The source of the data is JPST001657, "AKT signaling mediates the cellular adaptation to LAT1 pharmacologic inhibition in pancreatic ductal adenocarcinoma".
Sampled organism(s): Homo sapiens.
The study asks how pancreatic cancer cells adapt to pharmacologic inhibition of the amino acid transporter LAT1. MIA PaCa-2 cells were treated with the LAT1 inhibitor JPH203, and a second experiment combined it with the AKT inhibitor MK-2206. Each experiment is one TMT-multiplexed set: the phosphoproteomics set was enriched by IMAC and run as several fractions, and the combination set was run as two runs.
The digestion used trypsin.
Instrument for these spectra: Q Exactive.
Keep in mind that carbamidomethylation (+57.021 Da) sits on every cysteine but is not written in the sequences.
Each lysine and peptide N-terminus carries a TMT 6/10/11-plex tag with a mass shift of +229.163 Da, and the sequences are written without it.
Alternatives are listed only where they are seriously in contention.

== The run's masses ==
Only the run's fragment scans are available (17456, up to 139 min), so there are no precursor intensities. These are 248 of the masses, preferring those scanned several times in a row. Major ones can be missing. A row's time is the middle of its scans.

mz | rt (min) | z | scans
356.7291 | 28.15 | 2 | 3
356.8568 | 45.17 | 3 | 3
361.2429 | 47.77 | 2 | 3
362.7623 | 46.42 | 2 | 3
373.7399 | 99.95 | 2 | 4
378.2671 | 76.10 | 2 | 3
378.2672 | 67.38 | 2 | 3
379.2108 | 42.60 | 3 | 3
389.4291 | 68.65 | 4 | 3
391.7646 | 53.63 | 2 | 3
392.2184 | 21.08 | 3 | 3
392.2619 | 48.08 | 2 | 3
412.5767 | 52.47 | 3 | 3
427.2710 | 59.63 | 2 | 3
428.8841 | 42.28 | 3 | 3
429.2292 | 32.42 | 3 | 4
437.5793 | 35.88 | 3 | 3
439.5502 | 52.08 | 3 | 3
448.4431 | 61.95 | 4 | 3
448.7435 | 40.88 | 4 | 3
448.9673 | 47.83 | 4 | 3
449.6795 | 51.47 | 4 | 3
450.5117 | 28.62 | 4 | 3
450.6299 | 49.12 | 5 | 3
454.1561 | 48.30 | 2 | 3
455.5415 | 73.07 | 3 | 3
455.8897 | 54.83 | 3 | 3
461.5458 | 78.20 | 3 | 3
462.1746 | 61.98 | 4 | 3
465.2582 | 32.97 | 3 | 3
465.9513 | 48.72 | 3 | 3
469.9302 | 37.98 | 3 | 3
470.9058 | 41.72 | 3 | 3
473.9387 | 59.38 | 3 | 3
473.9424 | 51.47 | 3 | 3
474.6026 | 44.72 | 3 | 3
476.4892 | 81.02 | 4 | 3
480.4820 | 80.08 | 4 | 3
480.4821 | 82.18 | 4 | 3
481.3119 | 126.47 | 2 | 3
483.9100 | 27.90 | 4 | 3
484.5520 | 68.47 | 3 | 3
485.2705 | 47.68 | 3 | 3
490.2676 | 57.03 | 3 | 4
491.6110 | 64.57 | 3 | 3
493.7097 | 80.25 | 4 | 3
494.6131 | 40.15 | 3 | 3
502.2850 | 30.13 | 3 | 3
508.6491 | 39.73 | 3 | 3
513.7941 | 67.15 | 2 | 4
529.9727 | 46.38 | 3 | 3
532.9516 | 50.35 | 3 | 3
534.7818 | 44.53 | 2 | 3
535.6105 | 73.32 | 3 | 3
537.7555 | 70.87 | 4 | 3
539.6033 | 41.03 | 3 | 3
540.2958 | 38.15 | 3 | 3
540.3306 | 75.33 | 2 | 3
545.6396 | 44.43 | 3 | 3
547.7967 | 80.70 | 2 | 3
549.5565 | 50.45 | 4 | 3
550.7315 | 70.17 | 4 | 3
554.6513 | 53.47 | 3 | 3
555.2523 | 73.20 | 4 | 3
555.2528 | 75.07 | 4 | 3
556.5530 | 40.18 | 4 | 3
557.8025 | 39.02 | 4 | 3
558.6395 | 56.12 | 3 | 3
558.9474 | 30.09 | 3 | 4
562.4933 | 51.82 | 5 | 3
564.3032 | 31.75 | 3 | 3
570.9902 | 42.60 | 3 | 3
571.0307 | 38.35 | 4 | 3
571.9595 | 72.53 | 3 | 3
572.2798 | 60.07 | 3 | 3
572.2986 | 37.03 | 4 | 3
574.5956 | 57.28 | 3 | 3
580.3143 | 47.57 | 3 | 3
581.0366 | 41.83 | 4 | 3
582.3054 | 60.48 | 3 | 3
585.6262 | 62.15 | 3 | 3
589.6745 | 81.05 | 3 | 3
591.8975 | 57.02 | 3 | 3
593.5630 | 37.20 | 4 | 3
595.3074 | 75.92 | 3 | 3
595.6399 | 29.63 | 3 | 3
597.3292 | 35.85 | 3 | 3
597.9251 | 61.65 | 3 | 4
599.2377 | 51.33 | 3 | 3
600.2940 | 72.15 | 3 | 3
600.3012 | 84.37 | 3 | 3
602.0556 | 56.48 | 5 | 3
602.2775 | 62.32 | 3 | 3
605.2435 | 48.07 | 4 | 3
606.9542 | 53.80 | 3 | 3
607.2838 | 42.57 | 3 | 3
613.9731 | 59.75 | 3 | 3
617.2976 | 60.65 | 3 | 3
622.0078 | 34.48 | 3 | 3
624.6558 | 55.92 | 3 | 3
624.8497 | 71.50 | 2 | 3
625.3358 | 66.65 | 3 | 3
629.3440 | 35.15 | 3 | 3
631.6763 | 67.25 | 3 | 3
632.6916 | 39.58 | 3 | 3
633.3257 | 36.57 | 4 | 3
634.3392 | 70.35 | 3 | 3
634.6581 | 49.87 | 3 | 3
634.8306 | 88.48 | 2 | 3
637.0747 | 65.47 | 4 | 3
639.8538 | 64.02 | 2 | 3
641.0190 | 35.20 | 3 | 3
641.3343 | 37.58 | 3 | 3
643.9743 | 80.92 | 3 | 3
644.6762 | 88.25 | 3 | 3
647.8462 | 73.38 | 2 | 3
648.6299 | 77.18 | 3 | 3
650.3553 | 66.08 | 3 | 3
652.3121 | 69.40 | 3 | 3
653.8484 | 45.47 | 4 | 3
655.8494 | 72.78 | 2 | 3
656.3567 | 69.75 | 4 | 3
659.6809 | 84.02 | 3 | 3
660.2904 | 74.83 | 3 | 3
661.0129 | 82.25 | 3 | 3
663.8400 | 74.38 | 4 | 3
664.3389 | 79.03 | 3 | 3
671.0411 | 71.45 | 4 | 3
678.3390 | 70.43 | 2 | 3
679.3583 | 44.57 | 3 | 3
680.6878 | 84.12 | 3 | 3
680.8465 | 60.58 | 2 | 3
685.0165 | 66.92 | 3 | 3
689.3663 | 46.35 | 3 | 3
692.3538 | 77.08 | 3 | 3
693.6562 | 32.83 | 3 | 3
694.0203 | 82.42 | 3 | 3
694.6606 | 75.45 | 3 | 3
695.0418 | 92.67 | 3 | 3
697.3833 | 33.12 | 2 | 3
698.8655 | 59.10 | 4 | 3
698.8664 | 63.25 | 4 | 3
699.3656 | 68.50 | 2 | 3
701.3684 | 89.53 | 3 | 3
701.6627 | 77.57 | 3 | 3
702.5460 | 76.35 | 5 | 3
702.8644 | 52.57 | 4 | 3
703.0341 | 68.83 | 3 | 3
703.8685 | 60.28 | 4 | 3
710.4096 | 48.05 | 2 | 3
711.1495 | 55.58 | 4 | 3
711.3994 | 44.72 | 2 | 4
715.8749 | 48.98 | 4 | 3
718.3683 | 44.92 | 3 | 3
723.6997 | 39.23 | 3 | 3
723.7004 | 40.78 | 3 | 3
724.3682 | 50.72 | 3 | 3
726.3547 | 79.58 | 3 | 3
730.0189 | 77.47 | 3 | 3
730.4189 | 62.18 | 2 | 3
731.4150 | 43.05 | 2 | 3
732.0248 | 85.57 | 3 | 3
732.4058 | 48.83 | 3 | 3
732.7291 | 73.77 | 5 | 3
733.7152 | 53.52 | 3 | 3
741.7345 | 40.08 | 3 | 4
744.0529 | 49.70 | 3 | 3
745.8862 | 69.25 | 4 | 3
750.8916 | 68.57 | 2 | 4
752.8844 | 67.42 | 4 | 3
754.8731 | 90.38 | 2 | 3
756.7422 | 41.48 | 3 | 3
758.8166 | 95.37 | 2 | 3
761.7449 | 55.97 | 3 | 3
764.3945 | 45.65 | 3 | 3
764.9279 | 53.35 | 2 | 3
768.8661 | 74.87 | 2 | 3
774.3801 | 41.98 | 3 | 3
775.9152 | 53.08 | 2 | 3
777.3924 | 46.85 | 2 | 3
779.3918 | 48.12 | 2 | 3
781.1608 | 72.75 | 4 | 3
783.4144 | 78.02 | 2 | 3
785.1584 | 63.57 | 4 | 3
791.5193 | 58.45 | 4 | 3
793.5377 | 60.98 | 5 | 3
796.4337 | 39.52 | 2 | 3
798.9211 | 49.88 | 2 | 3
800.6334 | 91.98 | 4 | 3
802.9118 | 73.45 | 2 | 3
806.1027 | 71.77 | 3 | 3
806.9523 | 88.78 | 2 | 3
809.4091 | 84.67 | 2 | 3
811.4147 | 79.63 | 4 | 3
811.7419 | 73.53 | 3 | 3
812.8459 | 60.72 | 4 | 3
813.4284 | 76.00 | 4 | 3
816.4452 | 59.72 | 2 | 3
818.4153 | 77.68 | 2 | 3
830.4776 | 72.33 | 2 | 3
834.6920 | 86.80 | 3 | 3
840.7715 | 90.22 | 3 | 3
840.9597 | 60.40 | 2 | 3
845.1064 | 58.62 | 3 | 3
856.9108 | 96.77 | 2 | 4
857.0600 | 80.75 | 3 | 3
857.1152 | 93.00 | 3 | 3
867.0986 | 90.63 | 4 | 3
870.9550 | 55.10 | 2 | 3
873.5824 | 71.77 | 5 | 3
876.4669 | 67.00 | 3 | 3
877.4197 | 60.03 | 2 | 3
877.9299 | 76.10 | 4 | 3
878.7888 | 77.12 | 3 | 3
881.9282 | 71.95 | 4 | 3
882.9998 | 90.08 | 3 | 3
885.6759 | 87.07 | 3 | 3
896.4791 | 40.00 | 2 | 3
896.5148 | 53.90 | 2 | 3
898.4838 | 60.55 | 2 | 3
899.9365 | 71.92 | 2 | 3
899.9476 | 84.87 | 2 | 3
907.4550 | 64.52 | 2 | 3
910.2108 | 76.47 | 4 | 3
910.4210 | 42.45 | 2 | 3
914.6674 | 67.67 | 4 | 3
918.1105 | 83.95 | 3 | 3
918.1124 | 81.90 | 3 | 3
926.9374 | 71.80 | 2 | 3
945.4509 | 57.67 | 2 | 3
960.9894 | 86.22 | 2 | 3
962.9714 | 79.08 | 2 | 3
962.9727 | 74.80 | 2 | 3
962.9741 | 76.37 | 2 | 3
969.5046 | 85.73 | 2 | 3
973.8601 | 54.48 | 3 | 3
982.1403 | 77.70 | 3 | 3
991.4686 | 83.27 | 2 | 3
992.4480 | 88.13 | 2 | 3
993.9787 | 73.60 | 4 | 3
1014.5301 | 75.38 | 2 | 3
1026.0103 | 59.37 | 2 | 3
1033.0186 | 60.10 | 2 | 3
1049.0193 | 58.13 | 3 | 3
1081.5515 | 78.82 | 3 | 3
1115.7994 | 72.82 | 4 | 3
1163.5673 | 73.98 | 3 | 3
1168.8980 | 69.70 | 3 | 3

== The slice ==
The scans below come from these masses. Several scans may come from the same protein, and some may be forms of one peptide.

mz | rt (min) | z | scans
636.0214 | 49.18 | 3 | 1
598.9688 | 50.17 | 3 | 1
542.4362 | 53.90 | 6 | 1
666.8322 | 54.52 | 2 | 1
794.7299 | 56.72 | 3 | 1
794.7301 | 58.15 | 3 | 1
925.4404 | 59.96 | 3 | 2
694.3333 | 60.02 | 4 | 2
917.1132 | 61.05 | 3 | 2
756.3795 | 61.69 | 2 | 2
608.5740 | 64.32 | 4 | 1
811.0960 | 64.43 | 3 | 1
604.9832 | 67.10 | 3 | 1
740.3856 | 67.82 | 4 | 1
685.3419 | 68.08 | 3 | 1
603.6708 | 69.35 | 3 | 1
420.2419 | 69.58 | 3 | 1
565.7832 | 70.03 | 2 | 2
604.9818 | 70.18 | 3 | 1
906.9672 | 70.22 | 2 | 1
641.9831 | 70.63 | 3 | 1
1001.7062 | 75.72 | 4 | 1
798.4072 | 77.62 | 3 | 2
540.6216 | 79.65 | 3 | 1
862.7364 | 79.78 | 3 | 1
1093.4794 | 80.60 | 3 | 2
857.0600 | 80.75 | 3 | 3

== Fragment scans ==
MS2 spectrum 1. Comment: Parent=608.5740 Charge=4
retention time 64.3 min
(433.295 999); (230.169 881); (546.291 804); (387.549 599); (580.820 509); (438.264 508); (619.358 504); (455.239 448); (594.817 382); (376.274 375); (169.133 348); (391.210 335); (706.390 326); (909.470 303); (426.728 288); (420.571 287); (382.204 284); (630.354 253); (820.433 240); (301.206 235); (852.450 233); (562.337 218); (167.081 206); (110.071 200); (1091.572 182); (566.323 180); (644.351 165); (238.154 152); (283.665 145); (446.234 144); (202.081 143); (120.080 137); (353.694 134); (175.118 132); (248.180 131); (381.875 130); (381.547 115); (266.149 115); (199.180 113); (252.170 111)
Putative peptide: AHQGTGAGIS[Phospho]PVILNSGEGK - 0.99
Explained peaks: 110.07 imm(H); 202.08 internal NS; 230.17 whole tag; 283.67 b3^2; 301.21 b1; 376.27 y1; 382.20 b6-18^2; 391.21 b6^2; 426.73 b7^2; 433.30 y2; 438.26 b2; 446.23 b8-18^2; 455.24 b8^2; 546.29 b10-98^2; 562.34 y3; 566.32 b3; 594.82 b11-98^2; 619.36 y4; 644.35 b12-98^2; 706.39 y5; 820.43 y6; 852.45 b7; 909.47 b8; 1091.57 b10-98

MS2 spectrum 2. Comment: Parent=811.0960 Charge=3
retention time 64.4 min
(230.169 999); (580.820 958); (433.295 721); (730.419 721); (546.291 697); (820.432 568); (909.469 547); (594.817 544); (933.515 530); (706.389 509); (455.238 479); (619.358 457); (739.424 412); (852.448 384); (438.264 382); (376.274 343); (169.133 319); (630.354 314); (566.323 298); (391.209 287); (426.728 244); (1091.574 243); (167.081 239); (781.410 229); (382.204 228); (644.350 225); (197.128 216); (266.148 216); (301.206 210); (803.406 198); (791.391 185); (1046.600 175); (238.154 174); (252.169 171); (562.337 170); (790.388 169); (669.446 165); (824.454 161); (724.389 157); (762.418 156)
Same neutral mass as scan 1, at another charge and at about the same time. Recurring here: that scan's b8, b8^2, y1, y2, y3, y4, y5 and y6.
Putative peptide: AHQGTGAGIS[Phospho]PVILNSGEGK - 0.99
Explained peaks: 169.13 internal PV-28; 197.13 internal PV; 230.17 whole tag; 301.21 b1; 376.27 y1; 382.20 b6-18^2; 391.21 b6^2; 426.73 b7^2; 433.30 y2; 438.26 b2; 455.24 b8^2; 546.29 b10-98^2; 562.34 y3; 566.32 b3; 594.82 b11-98^2; 619.36 y4; 644.35 b12-98^2; 706.39 y5; 724.39 b5; 781.41 b6; 803.41 y6-17; 820.43 y6; 824.45 a7; 852.45 b7; 909.47 b8; 933.52 y7; 1046.60 y8; 1091.57 b10-98

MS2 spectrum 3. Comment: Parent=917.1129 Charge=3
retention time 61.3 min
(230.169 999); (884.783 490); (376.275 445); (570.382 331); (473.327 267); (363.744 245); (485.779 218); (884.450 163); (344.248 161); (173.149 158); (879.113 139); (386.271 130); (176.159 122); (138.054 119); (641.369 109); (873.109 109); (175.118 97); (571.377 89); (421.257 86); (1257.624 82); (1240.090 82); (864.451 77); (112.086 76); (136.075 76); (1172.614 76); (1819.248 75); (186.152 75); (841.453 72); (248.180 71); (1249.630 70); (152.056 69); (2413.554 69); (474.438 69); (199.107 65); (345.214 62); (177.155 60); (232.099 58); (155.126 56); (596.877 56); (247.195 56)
Putative peptide: RWS[Phospho]AEVTSSTYSDEDRPPK - 0.70; RWSAEVTS[Phospho]STYSDEDRPPK - 0.05; RWSAEVT[Phospho]SSTYSDEDRPPK - 0.05; RWSAEVTSS[Phospho]TYSDEDRPPK - 0.05
The doubt is over which residue is modified.
Explained peaks, taking the likeliest candidate: 112.09 imm(R-17); 136.08 imm(Y); 230.17 whole tag; 363.74 y4^2; 376.28 y1; 386.27 b1; 421.26 y5^2; 473.33 y2; 485.78 y6^2; 570.38 y3; 641.37 b3-98; 841.45 b5-98; 884.45 parent-98^3; 884.78 parent-98^3 iso1; 1172.61 y8

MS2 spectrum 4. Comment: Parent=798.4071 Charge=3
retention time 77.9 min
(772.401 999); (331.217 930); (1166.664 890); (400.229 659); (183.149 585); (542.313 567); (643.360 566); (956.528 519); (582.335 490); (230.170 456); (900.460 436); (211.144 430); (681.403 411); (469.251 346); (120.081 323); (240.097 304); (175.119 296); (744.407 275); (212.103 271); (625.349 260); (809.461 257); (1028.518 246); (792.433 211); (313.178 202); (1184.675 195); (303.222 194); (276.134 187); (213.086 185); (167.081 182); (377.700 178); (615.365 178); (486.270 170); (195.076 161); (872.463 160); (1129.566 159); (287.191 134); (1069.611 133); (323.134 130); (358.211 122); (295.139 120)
Putative peptide: TPNTEQQTPLFQVIS[Phospho]PQR - 0.99
Explained peaks: 120.08 imm(F); 175.12 y1; 183.15 internal PL-28; 211.14 internal PL; 212.10 internal PN; 230.17 whole tag; 276.13 internal FQ; 303.22 a1; 331.22 b1; 358.21 internal PLF; 400.23 y3; 469.25 y4-98; 486.27 internal PLFQ; 542.31 b3; 582.34 y5-98; 615.37 a4; 625.35 b4-18; 643.36 b4; 681.40 y6-98; 744.41 a5; 772.40 b5; 809.46 y7-98; 872.46 a6; 900.46 b6; 956.53 y8-98; 1028.52 b7; 1069.61 y9-98; 1129.57 b8; 1166.66 y10-98

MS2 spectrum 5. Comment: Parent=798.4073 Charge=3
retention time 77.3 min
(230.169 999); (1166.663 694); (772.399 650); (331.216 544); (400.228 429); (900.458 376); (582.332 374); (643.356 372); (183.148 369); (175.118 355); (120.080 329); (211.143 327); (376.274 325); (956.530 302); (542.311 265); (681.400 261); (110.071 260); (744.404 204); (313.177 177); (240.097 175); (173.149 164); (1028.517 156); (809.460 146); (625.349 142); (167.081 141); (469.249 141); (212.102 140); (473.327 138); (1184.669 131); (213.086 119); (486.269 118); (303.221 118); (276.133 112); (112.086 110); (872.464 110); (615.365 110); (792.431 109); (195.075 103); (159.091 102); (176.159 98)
The same precursor as scan 4. Recurring here: that scan's b1, b3, b4, b5, b6, b7, y1 and y3.
Putative peptide: TPNTEQQTPLFQVIS[Phospho]PQR - 0.99
Explained peaks: 112.09 imm(R-17); 120.08 imm(F); 175.12 y1; 183.15 internal PL-28; 211.14 internal PL; 212.10 internal PN; 230.17 whole tag; 276.13 internal FQ; 303.22 a1; 331.22 b1; 400.23 y3; 469.25 y4-98; 486.27 internal PLFQ; 542.31 b3; 582.33 y5-98; 615.37 a4; 625.35 b4-18; 643.36 b4; 681.40 y6-98; 744.40 a5; 772.40 b5; 809.46 y7-98; 872.46 a6; 900.46 b6; 956.53 y8-98; 1028.52 b7; 1166.66 y10-98

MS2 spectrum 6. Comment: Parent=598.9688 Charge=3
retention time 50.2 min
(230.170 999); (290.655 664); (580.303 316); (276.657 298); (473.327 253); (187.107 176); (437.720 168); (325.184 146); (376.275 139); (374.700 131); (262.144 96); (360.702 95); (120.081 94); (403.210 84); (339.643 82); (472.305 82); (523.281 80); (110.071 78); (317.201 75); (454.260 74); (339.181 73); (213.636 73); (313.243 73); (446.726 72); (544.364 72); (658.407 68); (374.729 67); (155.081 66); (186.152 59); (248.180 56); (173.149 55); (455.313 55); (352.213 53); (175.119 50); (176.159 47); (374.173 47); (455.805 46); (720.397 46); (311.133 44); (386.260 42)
Putative peptide: SHS[Phospho]GPAGSFNKPA - 0.98
Explained peaks: 110.07 imm(H); 120.08 imm(F); 155.08 internal GP; 187.11 y2; 230.17 whole tag; 262.14 b3-98^2; 290.66 b4-98^2; 311.13 b3^2; 317.20 b1; 339.18 b5-98^2; 339.64 b4^2; 374.70 b6-98^2; 403.21 b7-98^2; 446.73 b8-98^2; 454.26 b2; 455.31 internal KP; 472.31 internal NK; 523.28 b3-98; 544.36 y3; 580.30 b4-98; 658.41 y4

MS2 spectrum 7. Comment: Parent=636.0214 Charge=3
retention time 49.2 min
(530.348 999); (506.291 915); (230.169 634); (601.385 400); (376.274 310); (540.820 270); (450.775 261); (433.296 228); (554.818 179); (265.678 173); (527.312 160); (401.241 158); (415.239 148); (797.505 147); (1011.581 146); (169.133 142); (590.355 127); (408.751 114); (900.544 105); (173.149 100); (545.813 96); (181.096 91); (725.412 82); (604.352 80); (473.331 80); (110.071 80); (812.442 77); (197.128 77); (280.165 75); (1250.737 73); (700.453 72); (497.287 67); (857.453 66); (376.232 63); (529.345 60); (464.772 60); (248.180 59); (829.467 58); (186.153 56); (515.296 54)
Putative peptide: SRAPTSVT[Phospho]PVAPGK - 0.99
Explained peaks: 169.13 internal PV-28; 197.13 internal PV; 230.17 whole tag; 265.68 y3^2; 376.27 y1; 415.24 b6^2; 433.30 y2; 464.77 b7^2; 506.29 b8-98^2; 527.31 b3-17; 530.35 y3; 554.82 b9-98^2; 601.39 y4; 604.35 b10-98^2; 700.45 y5; 725.41 b5-17; 797.51 y6; 812.44 b6-17; 829.47 b6; 1011.58 b8-98

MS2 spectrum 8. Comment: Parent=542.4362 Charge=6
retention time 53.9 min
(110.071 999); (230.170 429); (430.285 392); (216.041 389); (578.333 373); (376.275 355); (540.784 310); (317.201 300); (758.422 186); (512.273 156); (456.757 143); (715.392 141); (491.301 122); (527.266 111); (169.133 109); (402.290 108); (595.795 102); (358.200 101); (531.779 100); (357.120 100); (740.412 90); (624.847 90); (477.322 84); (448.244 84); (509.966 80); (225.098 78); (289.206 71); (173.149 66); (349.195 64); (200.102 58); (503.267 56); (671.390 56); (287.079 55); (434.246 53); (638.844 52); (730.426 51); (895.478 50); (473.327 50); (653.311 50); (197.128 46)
Putative peptide: SLPSGSHQGPVIY[Phospho]AQLDHSGGHHSDK - 0.95
Explained peaks: 110.07 imm(H); 169.13 internal PV-28; 197.13 internal PV; 200.10 internal AQ; 216.04 imm(Y(ph)); 225.10 internal SH; 230.17 whole tag; 289.21 a1; 317.20 b1; 349.20 y4-18^2; 357.12 internal IY[Phospho]; 358.20 y4^2; 376.28 y1; 402.29 a2; 430.29 b2; 448.24 b7^2; 491.30 y2; 503.27 b8-18^2; 512.27 b8^2; 527.27 y8^2; 531.78 b9-18^2; 540.78 b9^2; 578.33 y3; 595.80 y9^2; 638.84 b11^2; 653.31 y10^2; 671.39 b5; 715.39 y4; 730.43 a6; 740.41 b6-18; 758.42 b6; 895.48 b7

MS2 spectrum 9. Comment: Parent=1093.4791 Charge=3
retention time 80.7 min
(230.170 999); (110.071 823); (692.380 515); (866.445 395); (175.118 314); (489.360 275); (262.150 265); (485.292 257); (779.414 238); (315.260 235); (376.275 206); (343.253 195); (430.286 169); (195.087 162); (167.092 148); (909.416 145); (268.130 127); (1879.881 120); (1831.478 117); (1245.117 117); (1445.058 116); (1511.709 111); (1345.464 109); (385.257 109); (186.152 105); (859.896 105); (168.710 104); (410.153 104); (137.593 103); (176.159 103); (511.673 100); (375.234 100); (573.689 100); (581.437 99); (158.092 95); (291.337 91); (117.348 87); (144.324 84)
Putative peptide: LSFDSSPTSSTDGHSSYGLDS[Phospho]GFCTISR selected as M+1 - 0.55; LSFDSSPTSSTDGHSSYGLDSGFCT[Phospho]ISR selected as M+1 - 0.30
The doubt is over which residue is modified.
Explained peaks, taking the likeliest candidate: 110.07 imm(H); 158.09 y1-17; 167.09 internal GH-28; 175.12 y1; 195.09 internal GH; 230.17 whole tag; 262.15 y2; 315.26 a1; 343.25 b1; 375.23 y3; 430.29 b2; 692.38 b4; 779.41 b5; 866.45 b6; 909.42 y8-98; 1511.71 b13

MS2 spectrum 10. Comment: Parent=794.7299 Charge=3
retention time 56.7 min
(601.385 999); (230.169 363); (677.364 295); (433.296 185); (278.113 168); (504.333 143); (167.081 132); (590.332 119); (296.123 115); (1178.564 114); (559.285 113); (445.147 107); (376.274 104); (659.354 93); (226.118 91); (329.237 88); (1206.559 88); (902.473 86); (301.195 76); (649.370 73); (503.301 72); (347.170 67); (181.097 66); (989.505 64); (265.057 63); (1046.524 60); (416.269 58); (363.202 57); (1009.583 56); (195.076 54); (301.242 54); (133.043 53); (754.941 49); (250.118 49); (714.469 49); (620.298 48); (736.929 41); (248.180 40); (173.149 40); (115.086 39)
Putative peptide: VSSSSPQSGCPS[Phospho]PTIPAGK - 0.75; VSSSSPQSGCPSPT[Phospho]IPAGK - 0.25
The doubt is over which residue is modified.
Explained peaks, taking the likeliest candidate: 133.04 imm(C(cam)); 226.12 internal PQ; 230.17 whole tag; 265.06 internal PS[Phospho]; 301.20 y4^2; 301.24 a1; 329.24 b1; 376.27 y1; 416.27 b2; 433.30 y2; 503.30 b3; 504.33 y3; 590.33 b4; 601.39 y4; 649.37 a5; 659.35 b5-18; 677.36 b5; 714.47 y5; 902.47 b7; 989.51 b8; 1046.52 b9; 1178.56 a10; 1206.56 b10

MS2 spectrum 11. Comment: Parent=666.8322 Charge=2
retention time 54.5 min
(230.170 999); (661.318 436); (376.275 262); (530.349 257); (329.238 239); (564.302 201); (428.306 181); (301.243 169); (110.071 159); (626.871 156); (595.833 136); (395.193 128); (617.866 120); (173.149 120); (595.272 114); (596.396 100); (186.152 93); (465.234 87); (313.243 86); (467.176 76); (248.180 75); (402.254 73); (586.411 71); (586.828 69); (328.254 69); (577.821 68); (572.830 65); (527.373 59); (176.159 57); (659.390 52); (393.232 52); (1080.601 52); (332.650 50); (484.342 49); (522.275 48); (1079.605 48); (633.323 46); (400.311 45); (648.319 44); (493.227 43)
Putative peptide: not identified

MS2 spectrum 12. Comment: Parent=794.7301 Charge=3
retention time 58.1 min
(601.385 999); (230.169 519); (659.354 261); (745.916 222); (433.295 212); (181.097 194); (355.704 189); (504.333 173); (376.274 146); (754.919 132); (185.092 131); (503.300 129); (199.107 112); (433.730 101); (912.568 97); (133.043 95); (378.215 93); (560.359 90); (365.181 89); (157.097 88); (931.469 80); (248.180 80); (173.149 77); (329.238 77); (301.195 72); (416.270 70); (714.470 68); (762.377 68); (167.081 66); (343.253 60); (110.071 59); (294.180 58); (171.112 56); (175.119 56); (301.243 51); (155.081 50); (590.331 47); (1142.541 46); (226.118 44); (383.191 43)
Putative peptide: VSSSS[Phospho]PQSGCPSPTIPAGK - 0.80; VSSSSPQSGCPS[Phospho]PTIPAGK - 0.10; VSSSSPQS[Phospho]GCPSPTIPAGK - 0.05
The doubt is over which residue is modified.
Explained peaks, taking the likeliest candidate: 133.04 imm(C(cam)); 157.10 internal PS-28; 167.08 internal PS-18; 171.11 internal PT-28; 181.10 internal PT-18; 185.09 internal PS; 199.11 internal PT; 226.12 internal PQ; 230.17 whole tag; 301.20 y4^2; 301.24 a1; 329.24 b1; 376.27 y1; 383.19 internal PSPT; 416.27 b2; 433.30 y2; 503.30 b3; 504.33 y3; 590.33 b4; 601.39 y4; 659.35 b5-98; 714.47 y5; 912.57 y7

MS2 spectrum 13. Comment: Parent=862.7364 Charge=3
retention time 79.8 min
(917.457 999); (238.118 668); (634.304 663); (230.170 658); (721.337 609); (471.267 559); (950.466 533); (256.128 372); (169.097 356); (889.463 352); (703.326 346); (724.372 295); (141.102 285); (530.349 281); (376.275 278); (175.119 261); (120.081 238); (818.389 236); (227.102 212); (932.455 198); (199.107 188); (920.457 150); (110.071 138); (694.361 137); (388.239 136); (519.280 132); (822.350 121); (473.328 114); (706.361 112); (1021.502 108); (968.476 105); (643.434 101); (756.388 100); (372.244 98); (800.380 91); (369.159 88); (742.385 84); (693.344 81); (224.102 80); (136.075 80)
Putative peptide: SAMDSPVPASM[Oxidation]FAPEPSS[Phospho]PGAAR selected as M+1 - 0.80; SAMDSPVPASM[Oxidation]FAPEPS[Phospho]SPGAAR selected as M+1 - 0.10
The doubt is over which residue is modified.
Explained peaks, taking the likeliest candidate: 120.08 imm(F); 141.10 internal PA-28; 169.10 internal PA; 175.12 y1; 199.11 internal PE-28; 227.10 internal PE; 230.17 whole tag; 238.12 internal PAS-18; 256.13 internal PAS; 388.24 b2; 471.27 y5; 519.28 b3; 634.30 b4; 693.34 a5; 703.33 b5-18; 721.34 b5; 724.37 y8-98; 800.38 b6-18; 818.39 b6; 822.35 y8; 889.46 a7; 917.46 b7; 950.47 y10-98; 1021.50 y11-98

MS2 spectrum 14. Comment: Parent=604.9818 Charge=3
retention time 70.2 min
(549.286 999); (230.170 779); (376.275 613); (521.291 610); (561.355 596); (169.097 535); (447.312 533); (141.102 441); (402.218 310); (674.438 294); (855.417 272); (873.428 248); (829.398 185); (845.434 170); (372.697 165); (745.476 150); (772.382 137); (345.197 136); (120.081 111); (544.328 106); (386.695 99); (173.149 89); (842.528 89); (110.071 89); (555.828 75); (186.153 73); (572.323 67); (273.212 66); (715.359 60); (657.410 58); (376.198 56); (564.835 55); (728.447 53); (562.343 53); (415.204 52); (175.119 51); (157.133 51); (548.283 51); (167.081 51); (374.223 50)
Putative peptide: DGFPS[Phospho]GTPALNAK - 0.80; DGFPSGT[Phospho]PALNAK - 0.15
The doubt is over which residue is modified.
Explained peaks, taking the likeliest candidate: 120.08 imm(F); 141.10 internal PA-28; 169.10 internal PA; 230.17 whole tag; 345.20 b1; 374.22 a2; 376.28 y1; 402.22 b2; 447.31 y2; 521.29 a3; 544.33 y3-17; 549.29 b3; 561.36 y3; 572.32 parent-98^3; 657.41 y4-17; 674.44 y4; 715.36 b5-98; 728.45 y5-17; 745.48 y5; 772.38 b6-98; 842.53 y6; 873.43 b7-98

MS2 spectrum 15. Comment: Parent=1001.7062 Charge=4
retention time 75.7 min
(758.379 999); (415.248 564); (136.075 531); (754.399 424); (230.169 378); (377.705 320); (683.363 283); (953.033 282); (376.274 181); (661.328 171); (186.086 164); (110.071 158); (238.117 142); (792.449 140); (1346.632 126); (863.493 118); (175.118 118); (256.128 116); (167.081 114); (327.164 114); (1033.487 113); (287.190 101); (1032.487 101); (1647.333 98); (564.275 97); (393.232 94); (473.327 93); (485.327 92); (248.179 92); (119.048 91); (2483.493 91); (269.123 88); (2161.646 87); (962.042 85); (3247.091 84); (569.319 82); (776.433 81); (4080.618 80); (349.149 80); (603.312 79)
Putative peptide: GQPGNAYDGAGQPSAAYLSMSQGAVANANST[Phospho]PPPYER - 0.50; GQPGNAYDGAGQPSAAYLSMSQGAVANANS[Phospho]TPPPYER - 0.20; GQPGNAYDGAGQPSAAY[Phospho]LSMSQGAVANANSTPPPYER - 0.05
The doubt is over which residue is modified.
Explained peaks, taking the likeliest candidate: 136.08 imm(Y); 175.12 y1; 186.09 internal NA; 230.17 whole tag; 238.12 internal PSA-18; 256.13 internal PSA; 269.12 internal PGN; 287.19 b1; 327.16 internal PSAA; 349.15 internal NAY; 415.25 b2; 564.28 y4; 569.32 b4; 603.31 internal PSAAYL; 661.33 y5; 683.36 b5; 754.40 b6; 758.38 y6; 1032.49 b8; 1033.49 b8 iso1

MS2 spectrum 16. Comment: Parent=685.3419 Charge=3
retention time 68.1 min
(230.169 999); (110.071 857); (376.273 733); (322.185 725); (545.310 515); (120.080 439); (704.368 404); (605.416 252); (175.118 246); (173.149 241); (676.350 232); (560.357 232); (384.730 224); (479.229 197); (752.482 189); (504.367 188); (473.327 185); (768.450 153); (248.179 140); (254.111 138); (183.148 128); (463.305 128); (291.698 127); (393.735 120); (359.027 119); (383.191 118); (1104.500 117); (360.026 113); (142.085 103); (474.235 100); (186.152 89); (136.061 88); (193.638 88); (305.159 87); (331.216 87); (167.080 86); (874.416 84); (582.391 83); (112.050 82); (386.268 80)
Putative peptide: RLT[Phospho]ADM[Oxidation]ISHPLGDFR - 0.90
Explained peaks: 110.07 imm(H); 120.08 imm(F); 175.12 y1; 193.64 b1^2; 230.17 whole tag; 291.70 b3-98^2; 305.16 y2-17; 322.19 y2; 383.19 internal PLGD; 384.73 b5-98^2; 386.27 b1; 582.39 b3-98; 704.37 y6; 768.45 b5-98

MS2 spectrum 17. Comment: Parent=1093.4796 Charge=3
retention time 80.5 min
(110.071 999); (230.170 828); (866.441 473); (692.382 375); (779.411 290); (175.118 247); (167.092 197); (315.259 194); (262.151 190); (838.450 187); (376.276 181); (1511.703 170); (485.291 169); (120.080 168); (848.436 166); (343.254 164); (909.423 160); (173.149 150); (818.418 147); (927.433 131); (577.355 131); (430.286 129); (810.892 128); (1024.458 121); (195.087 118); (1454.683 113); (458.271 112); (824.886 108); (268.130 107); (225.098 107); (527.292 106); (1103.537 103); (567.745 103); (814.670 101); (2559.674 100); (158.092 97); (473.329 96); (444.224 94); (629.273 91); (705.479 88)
Putative peptide: LSFDSSPTSSTDGHSSYGLDSGFCT[Phospho]ISR selected as M+1 - 0.65; LSFDSSPTSSTDGHSSYGLDSGFCTIS[Phospho]R selected as M+1 - 0.15; LSFDSSPTSSTDGHSSYGLDS[Phospho]GFCTISR selected as M+1 - 0.10
The doubt is over which residue is modified.
Explained peaks, taking the likeliest candidate: 110.07 imm(H); 120.08 imm(F); 158.09 y1-17; 167.09 internal GH-28; 175.12 y1; 195.09 internal GH; 225.10 internal HS; 230.17 whole tag; 262.15 y2; 315.26 a1; 343.25 b1; 430.29 b2; 458.27 y4-98; 577.36 b3; 692.38 b4; 779.41 b5; 824.89 b14^2; 838.45 a6; 848.44 b6-18; 866.44 b6; 909.42 y8-98; 1024.46 y9-98; 1454.68 b12; 1511.70 b13

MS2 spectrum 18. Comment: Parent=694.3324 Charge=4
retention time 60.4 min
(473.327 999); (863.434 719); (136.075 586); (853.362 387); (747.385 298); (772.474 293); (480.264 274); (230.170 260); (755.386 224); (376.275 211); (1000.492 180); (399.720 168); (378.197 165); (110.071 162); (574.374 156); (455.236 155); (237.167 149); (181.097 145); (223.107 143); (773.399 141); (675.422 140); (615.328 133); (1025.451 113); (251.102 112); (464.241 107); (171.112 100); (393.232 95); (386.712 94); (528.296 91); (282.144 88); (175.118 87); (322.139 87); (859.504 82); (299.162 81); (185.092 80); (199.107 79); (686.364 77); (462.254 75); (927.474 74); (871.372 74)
Putative peptide: TQS[Phospho]SASLAASYAAQQHPQAAASYR - 0.50; TQSS[Phospho]ASLAASYAAQQHPQAAASYR - 0.20; T[Phospho]QSSASLAASYAAQQHPQAAASYR - 0.15
The doubt is over which residue is modified.
Explained peaks, taking the likeliest candidate: 110.07 imm(H); 136.08 imm(Y); 175.12 y1; 230.17 whole tag; 322.14 internal ASY; 528.30 b3-98; 615.33 b4-98; 686.36 b5-98; 773.40 b6-98; 853.36 b6-18; 863.43 y8; 871.37 b6; 1000.49 y9

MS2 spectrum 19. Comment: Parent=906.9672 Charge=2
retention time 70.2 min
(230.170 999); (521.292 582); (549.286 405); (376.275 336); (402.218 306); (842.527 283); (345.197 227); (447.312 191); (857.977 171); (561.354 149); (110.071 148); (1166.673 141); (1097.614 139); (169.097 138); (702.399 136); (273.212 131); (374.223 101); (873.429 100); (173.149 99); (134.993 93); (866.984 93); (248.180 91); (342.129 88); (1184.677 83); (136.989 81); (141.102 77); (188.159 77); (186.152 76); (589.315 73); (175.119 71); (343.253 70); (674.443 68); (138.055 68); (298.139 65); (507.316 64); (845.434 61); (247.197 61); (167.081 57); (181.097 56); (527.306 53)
Putative peptide: DGFPSGT[Phospho]PALNAK - 0.75; DGFPS[Phospho]GTPALNAK - 0.25
The doubt is over which residue is modified.
Explained peaks, taking the likeliest candidate: 141.10 internal PA-28; 169.10 internal PA; 230.17 whole tag; 345.20 b1; 374.22 a2; 376.28 y1; 402.22 b2; 447.31 y2; 521.29 a3; 549.29 b3; 561.35 y3; 674.44 y4; 842.53 y6; 857.98 parent-98^2; 873.43 b7-98; 1166.67 y10-98

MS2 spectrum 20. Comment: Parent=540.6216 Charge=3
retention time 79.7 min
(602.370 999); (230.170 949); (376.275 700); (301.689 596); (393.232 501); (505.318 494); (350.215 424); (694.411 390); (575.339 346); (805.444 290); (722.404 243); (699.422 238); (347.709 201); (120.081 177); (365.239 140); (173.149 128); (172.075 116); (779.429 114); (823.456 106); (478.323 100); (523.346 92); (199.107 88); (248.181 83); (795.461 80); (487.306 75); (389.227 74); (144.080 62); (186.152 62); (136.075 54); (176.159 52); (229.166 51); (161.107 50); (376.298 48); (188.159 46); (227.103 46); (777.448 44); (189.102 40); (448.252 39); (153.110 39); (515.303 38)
Putative peptide: YLS[Phospho]FTPPEK - 0.90; YLSFT[Phospho]PPEK - 0.05
The doubt is over which residue is modified.
Explained peaks, taking the likeliest candidate: 120.08 imm(F); 136.08 imm(Y); 199.11 internal TP; 227.10 internal PE; 230.17 whole tag; 301.69 y3^2; 350.22 y4^2; 365.24 a1; 376.28 y1; 393.23 b1; 478.32 a2; 487.31 y2-18; 505.32 y2; 575.34 b3-98; 602.37 y3; 699.42 y4; 722.40 b4-98; 823.46 b5-98

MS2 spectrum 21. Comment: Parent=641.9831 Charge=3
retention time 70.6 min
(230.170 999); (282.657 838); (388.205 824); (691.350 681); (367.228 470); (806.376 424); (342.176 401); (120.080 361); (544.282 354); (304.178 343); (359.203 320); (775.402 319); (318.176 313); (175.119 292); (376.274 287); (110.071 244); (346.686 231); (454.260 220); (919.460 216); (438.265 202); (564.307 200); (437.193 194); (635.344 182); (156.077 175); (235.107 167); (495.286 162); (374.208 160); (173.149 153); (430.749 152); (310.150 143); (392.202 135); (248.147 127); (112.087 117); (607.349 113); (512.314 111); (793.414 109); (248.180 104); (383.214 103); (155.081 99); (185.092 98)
Putative peptide: HQRNLGMS[Phospho]MRVER selected as M+1 - 0.40
Explained peaks: 110.07 imm(H); 112.09 imm(R-17); 175.12 y1; 230.17 whole tag; 248.15 b2^2; 367.23 b1; 383.21 b4^2; 495.29 b2

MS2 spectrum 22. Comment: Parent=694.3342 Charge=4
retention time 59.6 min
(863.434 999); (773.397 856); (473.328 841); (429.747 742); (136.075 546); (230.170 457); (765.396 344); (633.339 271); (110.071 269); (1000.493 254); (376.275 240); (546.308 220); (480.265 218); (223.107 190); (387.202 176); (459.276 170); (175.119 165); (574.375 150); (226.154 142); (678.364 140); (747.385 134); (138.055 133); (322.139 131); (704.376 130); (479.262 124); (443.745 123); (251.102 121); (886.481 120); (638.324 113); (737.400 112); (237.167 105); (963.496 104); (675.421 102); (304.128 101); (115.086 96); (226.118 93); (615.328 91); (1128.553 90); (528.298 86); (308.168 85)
Putative peptide: TQSSAS[Phospho]LAASYAAQQHPQAAASYR - 0.90
Explained peaks: 110.07 imm(H); 136.08 imm(Y); 175.12 y1; 223.11 internal SY-28; 226.12 internal PQ; 230.17 whole tag; 251.10 internal SY; 304.13 internal ASY-18; 322.14 internal ASY; 459.28 b2; 528.30 b3-18; 546.31 b3; 615.33 b4-18; 633.34 b4; 638.32 y6; 704.38 b5; 773.40 b6-98; 863.43 y8; 886.48 b7-98; 1000.49 y9; 1128.55 y10

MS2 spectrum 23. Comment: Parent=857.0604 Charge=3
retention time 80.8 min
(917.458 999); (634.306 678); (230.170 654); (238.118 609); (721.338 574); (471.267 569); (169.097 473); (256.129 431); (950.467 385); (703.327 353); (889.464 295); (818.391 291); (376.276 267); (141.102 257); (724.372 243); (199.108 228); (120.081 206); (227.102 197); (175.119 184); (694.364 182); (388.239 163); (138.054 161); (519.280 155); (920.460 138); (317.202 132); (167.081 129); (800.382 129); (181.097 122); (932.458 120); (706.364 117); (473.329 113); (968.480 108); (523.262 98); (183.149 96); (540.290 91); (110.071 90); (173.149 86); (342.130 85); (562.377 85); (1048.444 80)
Putative peptide: SAMDSPVPASMFAPEPSS[Phospho]PGAAR - 0.95
Explained peaks: 120.08 imm(F); 141.10 internal PA-28; 169.10 internal PA; 175.12 y1; 199.11 internal PE-28; 227.10 internal PE; 230.17 whole tag; 238.12 internal PAS-18; 256.13 internal PAS; 317.20 b1; 388.24 b2; 471.27 y5; 519.28 b3; 540.29 y6-98; 634.31 b4; 703.33 b5-18; 721.34 b5; 724.37 y8-98; 800.38 b6-18; 818.39 b6; 889.46 a7; 917.46 b7; 950.47 y10-98; 1048.44 y10

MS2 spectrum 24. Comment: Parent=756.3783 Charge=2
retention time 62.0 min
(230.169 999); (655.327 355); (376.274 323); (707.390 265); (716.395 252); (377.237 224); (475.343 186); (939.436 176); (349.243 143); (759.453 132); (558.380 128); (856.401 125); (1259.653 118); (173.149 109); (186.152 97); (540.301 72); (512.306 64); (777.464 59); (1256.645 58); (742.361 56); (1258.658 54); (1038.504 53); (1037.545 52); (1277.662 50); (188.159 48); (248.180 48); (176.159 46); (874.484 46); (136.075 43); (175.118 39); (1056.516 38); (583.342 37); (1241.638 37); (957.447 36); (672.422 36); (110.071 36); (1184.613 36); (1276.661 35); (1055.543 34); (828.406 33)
Putative peptide: FYDSNT[Phospho]VK - 0.99
Explained peaks: 136.08 imm(Y); 230.17 whole tag; 349.24 a1; 376.27 y1; 377.24 b1; 475.34 y2; 512.31 a2; 540.30 b2; 558.38 y3-98; 655.33 b3; 672.42 y4-98; 707.39 parent-98^2; 742.36 b4; 759.45 y5-98; 828.41 a5; 856.40 b5; 874.48 y6-98; 939.44 b6-98; 1037.55 y7-98; 1038.50 b7-98

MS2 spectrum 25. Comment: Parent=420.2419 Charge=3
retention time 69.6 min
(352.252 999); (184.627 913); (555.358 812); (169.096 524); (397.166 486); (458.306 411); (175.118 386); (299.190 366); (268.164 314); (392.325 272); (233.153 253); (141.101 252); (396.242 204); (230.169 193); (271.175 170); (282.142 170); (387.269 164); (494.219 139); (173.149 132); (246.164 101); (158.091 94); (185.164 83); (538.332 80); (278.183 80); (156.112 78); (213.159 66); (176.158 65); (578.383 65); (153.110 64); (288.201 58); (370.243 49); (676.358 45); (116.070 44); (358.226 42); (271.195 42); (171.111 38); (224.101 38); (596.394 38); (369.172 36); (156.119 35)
Putative peptide: S[Phospho]PPLPAVIR - 0.99
Explained peaks: 158.09 y1-17; 175.12 y1; 230.17 whole tag; 268.16 internal PAV; 271.18 y2-17; 278.18 y5^2; 288.20 y2; 369.17 a1; 370.24 y3-17; 387.27 y3; 396.24 b2-98; 397.17 b1; 458.31 y4; 494.22 b2; 538.33 y5-17; 555.36 y5

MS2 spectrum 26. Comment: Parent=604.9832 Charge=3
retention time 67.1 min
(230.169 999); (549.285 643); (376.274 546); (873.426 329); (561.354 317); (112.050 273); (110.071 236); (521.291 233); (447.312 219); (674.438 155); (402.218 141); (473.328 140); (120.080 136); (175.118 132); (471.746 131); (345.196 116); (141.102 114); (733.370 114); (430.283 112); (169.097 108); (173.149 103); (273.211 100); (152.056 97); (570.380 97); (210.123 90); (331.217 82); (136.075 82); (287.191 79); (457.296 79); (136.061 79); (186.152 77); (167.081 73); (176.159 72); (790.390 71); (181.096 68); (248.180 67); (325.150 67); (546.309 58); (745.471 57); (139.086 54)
Putative peptide: DGFPSGT[Phospho]PALNAK - 0.99
Explained peaks: 120.08 imm(F); 141.10 internal PA-28; 169.10 internal PA; 230.17 whole tag; 345.20 b1; 376.27 y1; 402.22 b2; 430.28 y2-17; 447.31 y2; 521.29 a3; 549.29 b3; 561.35 y3; 674.44 y4; 733.37 b5; 745.47 y5; 790.39 b6; 873.43 b7-98

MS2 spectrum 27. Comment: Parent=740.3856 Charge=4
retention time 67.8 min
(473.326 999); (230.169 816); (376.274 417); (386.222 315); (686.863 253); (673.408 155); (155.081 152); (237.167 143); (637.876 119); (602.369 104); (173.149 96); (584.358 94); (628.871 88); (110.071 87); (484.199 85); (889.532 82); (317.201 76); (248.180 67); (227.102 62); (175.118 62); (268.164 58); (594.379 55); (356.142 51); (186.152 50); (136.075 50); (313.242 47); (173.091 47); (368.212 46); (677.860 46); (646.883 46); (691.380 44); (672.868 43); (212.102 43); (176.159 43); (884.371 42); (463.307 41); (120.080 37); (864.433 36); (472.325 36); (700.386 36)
Putative peptide: SS[Phospho]PYGTLKPEEM[Oxidation]SGPGLAEPK - 0.85
Explained peaks: 136.08 imm(Y); 155.08 internal GP; 212.10 internal GPG; 227.10 internal PE; 230.17 whole tag; 237.17 y2^2; 268.16 internal PGL; 317.20 b1; 356.14 internal PEE; 376.27 y1; 386.22 b2-98; 473.33 y2; 484.20 b2; 584.36 y3-18; 602.37 y3; 637.88 b8-98^2; 673.41 y4; 677.86 b8-18^2; 686.86 b8^2; 864.43 b11^2; 884.37 b6-18; 889.53 internal PYGTLK

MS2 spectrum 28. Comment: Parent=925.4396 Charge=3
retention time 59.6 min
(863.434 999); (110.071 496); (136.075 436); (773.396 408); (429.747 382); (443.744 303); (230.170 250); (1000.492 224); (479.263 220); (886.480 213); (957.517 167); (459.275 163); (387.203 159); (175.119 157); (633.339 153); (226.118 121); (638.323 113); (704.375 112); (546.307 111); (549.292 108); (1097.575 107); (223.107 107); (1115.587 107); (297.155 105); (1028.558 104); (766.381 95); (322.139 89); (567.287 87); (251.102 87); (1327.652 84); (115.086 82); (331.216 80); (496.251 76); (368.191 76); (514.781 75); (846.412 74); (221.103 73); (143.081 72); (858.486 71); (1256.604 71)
The same neutral mass as scan 22, in a different charge state and at about the same time. The peaks in common include scan 22's b2, b3, b4, b5, y1, y6, y8 and y9.
Putative peptide: TQSSAS[Phospho]LAASYAAQQHPQAAASYR - 0.99
Explained peaks: 110.07 imm(H); 115.09 internal AA-28; 136.08 imm(Y); 143.08 internal AA; 175.12 y1; 223.11 internal SY-28; 226.12 internal PQ; 230.17 whole tag; 251.10 internal SY; 297.16 internal PQA; 322.14 internal ASY; 331.22 b1; 368.19 internal PQAA; 459.28 b2; 496.25 y4; 546.31 b3; 567.29 y5; 633.34 b4; 638.32 y6; 704.38 b5; 766.38 y7; 773.40 b6-98; 846.41 y8-17; 863.43 y8; 886.48 b7-98; 957.52 b8-98; 1000.49 y9; 1028.56 b9-98; 1115.59 b10-98; 1256.60 y11; 1327.65 y12

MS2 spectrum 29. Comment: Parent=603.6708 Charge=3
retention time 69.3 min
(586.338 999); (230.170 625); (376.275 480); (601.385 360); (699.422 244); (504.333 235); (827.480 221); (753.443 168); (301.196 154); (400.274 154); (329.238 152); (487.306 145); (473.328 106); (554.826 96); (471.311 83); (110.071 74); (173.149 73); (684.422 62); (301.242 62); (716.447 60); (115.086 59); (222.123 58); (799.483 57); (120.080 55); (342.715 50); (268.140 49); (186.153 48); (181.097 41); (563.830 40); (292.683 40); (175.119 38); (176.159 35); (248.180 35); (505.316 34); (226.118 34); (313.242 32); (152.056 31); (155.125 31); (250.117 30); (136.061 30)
Putative peptide: VAADLQLST[Phospho]PQK - 0.95; VAADLQLS[Phospho]TPQK - 0.05
The doubt is over which residue is modified.
Explained peaks, taking the likeliest candidate: 226.12 internal PQ; 230.17 whole tag; 292.68 y3-17^2; 301.20 y3^2; 301.24 a1; 329.24 b1; 342.72 y4-98^2; 376.28 y1; 400.27 b2; 471.31 b3; 487.31 y2-17; 504.33 y2; 586.34 b4; 601.39 y3; 684.42 y4-98; 699.42 b5; 799.48 a6; 827.48 b6

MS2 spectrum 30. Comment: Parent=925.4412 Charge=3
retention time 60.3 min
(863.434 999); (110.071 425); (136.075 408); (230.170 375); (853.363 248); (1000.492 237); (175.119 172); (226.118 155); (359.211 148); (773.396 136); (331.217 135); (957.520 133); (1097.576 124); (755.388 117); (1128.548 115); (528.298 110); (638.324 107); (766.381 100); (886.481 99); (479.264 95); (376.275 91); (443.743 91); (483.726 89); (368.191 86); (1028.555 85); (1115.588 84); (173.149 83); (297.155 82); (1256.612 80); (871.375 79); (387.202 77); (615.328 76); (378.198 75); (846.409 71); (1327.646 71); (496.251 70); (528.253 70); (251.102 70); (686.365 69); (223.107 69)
The same precursor as scan 28. A modification may sit on another residue here, which would move the fragments between the two sites. Recurring here: scan 28's y1, y4, y6, y7, y8, y9, y11 and y12.
Putative peptide: TQS[Phospho]SASLAASYAAQQHPQAAASYR - 0.70; TQSS[Phospho]ASLAASYAAQQHPQAAASYR - 0.25
The doubt is over which residue is modified.
Explained peaks, taking the likeliest candidate: 110.07 imm(H); 136.08 imm(Y); 175.12 y1; 223.11 internal SY-28; 226.12 internal PQ; 230.17 whole tag; 251.10 internal SY; 297.16 internal PQA; 331.22 b1; 368.19 internal PQAA; 496.25 y4; 528.30 b3-98; 615.33 b4-98; 638.32 y6; 686.37 b5-98; 766.38 y7; 773.40 b6-98; 846.41 y8-17; 853.36 b6-18; 863.43 y8; 871.38 b6; 886.48 b7-98; 957.52 b8-98; 1000.49 y9; 1028.56 b9-98; 1115.59 b10-98; 1128.55 y10; 1256.61 y11; 1327.65 y12

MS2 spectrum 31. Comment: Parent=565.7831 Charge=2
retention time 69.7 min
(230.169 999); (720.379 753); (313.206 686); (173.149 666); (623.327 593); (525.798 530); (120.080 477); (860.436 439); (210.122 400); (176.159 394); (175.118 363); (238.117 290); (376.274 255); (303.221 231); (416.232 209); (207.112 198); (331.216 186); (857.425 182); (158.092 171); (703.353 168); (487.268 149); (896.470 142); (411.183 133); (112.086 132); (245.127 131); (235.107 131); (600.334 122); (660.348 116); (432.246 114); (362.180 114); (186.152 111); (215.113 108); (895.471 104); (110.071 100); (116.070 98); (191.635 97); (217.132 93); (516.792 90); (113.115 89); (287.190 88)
Putative peptide: T[Phospho]PPFFGR - 0.95
Explained peaks: 112.09 imm(R-17); 120.08 imm(F); 158.09 y1-17; 175.12 y1; 215.11 y2-17; 230.17 whole tag; 362.18 y3-17; 411.18 b1; 516.79 parent-98^2; 623.33 y5; 703.35 y6-17; 720.38 y6

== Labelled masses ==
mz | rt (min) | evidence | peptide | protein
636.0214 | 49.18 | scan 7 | SRAPTSVT[Phospho]PVAPGK | DCP1B
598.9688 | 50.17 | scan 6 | SHS[Phospho]GPAGSFNKPA | ERRFI1
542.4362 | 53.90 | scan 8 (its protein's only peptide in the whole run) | SLPSGSHQGPVIY[Phospho]AQLDHSGGHHSDK | MPZL1 (rests on one peptide)
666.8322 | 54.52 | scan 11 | no label | -
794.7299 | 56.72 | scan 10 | VSSSSPQSGCPS[Phospho]PTIPAGK (site uncertain) | ASXL2
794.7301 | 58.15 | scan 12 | VSSSS[Phospho]PQSGCPSPTIPAGK (site uncertain) | ASXL2
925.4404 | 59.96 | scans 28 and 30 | TQSSAS[Phospho]LAASYAAQQHPQAAASYR | RBM14
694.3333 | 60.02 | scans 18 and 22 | TQSSAS[Phospho]LAASYAAQQHPQAAASYR | RBM14
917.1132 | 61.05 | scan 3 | RWS[Phospho]AEVTSSTYSDEDRPPK (site uncertain) | ERRFI1
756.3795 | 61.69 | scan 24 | FYDSNT[Phospho]VK | PAK2
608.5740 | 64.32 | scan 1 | AHQGTGAGIS[Phospho]PVILNSGEGK | DCP1B
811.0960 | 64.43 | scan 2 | AHQGTGAGIS[Phospho]PVILNSGEGK | DCP1B
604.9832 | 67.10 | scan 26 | DGFPSGT[Phospho]PALNAK | PAK2
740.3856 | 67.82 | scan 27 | SS[Phospho]PYGTLKPEEM[Oxidation]SGPGLAEPK | PRRC2B
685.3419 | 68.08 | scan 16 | RLT[Phospho]ADM[Oxidation]ISHPLGDFR | CDC42EP1
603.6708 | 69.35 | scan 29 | VAADLQLST[Phospho]PQK (site uncertain) | ZNF644
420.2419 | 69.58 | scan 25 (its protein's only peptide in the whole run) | S[Phospho]PPLPAVIR | MORC2 (rests on one peptide)
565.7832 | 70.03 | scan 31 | T[Phospho]PPFFGR | RBM14
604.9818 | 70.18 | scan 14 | DGFPS[Phospho]GTPALNAK (site uncertain) | PAK2
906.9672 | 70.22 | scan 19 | DGFPSGT[Phospho]PALNAK (site uncertain) | PAK2
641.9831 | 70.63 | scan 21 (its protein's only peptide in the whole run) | HQRNLGMS[Phospho]MRVER selected as M+1 (only a guess) | ZMAT2, if the peptide is right (rests on one peptide)
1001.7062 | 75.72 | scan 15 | GQPGNAYDGAGQPSAAYLSMSQGAVANANST[Phospho]PPPYER (uncertain) | RBM14, if the peptide is right
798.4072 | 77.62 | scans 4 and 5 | TPNTEQQTPLFQVIS[Phospho]PQR | DCP1B
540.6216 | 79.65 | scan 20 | YLS[Phospho]FTPPEK (site uncertain) | PAK2
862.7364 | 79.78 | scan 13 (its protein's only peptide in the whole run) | SAMDSPVPASM[Oxidation]FAPEPSS[Phospho]PGAAR selected as M+1 (site uncertain) | GTPBP1 (rests on one peptide)
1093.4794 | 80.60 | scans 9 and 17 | LSFDSSPTSSTDGHSSYGLDSGFCT[Phospho]ISR selected as M+1 (site uncertain) | CDC42EP1
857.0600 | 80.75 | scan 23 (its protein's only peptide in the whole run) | SAMDSPVPASMFAPEPSS[Phospho]PGAAR | GTPBP1 (rests on one peptide)

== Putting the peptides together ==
- Scans 1, 2, 4, 5 and 7: 3 peptides of mRNA-decapping enzyme 1B (DCP1B, Q8IZD4). These scans cover residues 138-157, 385-398 and 497-514 of its 617 residues.
- Scans 3 and 6: 2 peptides of ERBB receptor feedback inhibitor 1 (ERRFI1, Q9UJM3). These scans cover residues 249-261 and 300-318 of its 462 residues.
- Scans 9, 16 and 17: 2 peptides of Cdc42 effector protein 1 (CDC42EP1, Q00587). These scans cover residues 32-46 and 138-165 of its 391 residues.
- Scans 14, 19, 20, 24 and 26: 3 peptides of Serine/threonine-protein kinase PAK 2 (PAK2, Q13177). These scans cover residues 129-136 and 139-160 of its 524 residues.
- Scans 18, 22, 28, 30 and 31: 2 peptides of RNA-binding protein 14 (RBM14, Q96PK6). These scans cover residues 206-212 and 518-541 of its 669 residues. Scan 15 may belong here too.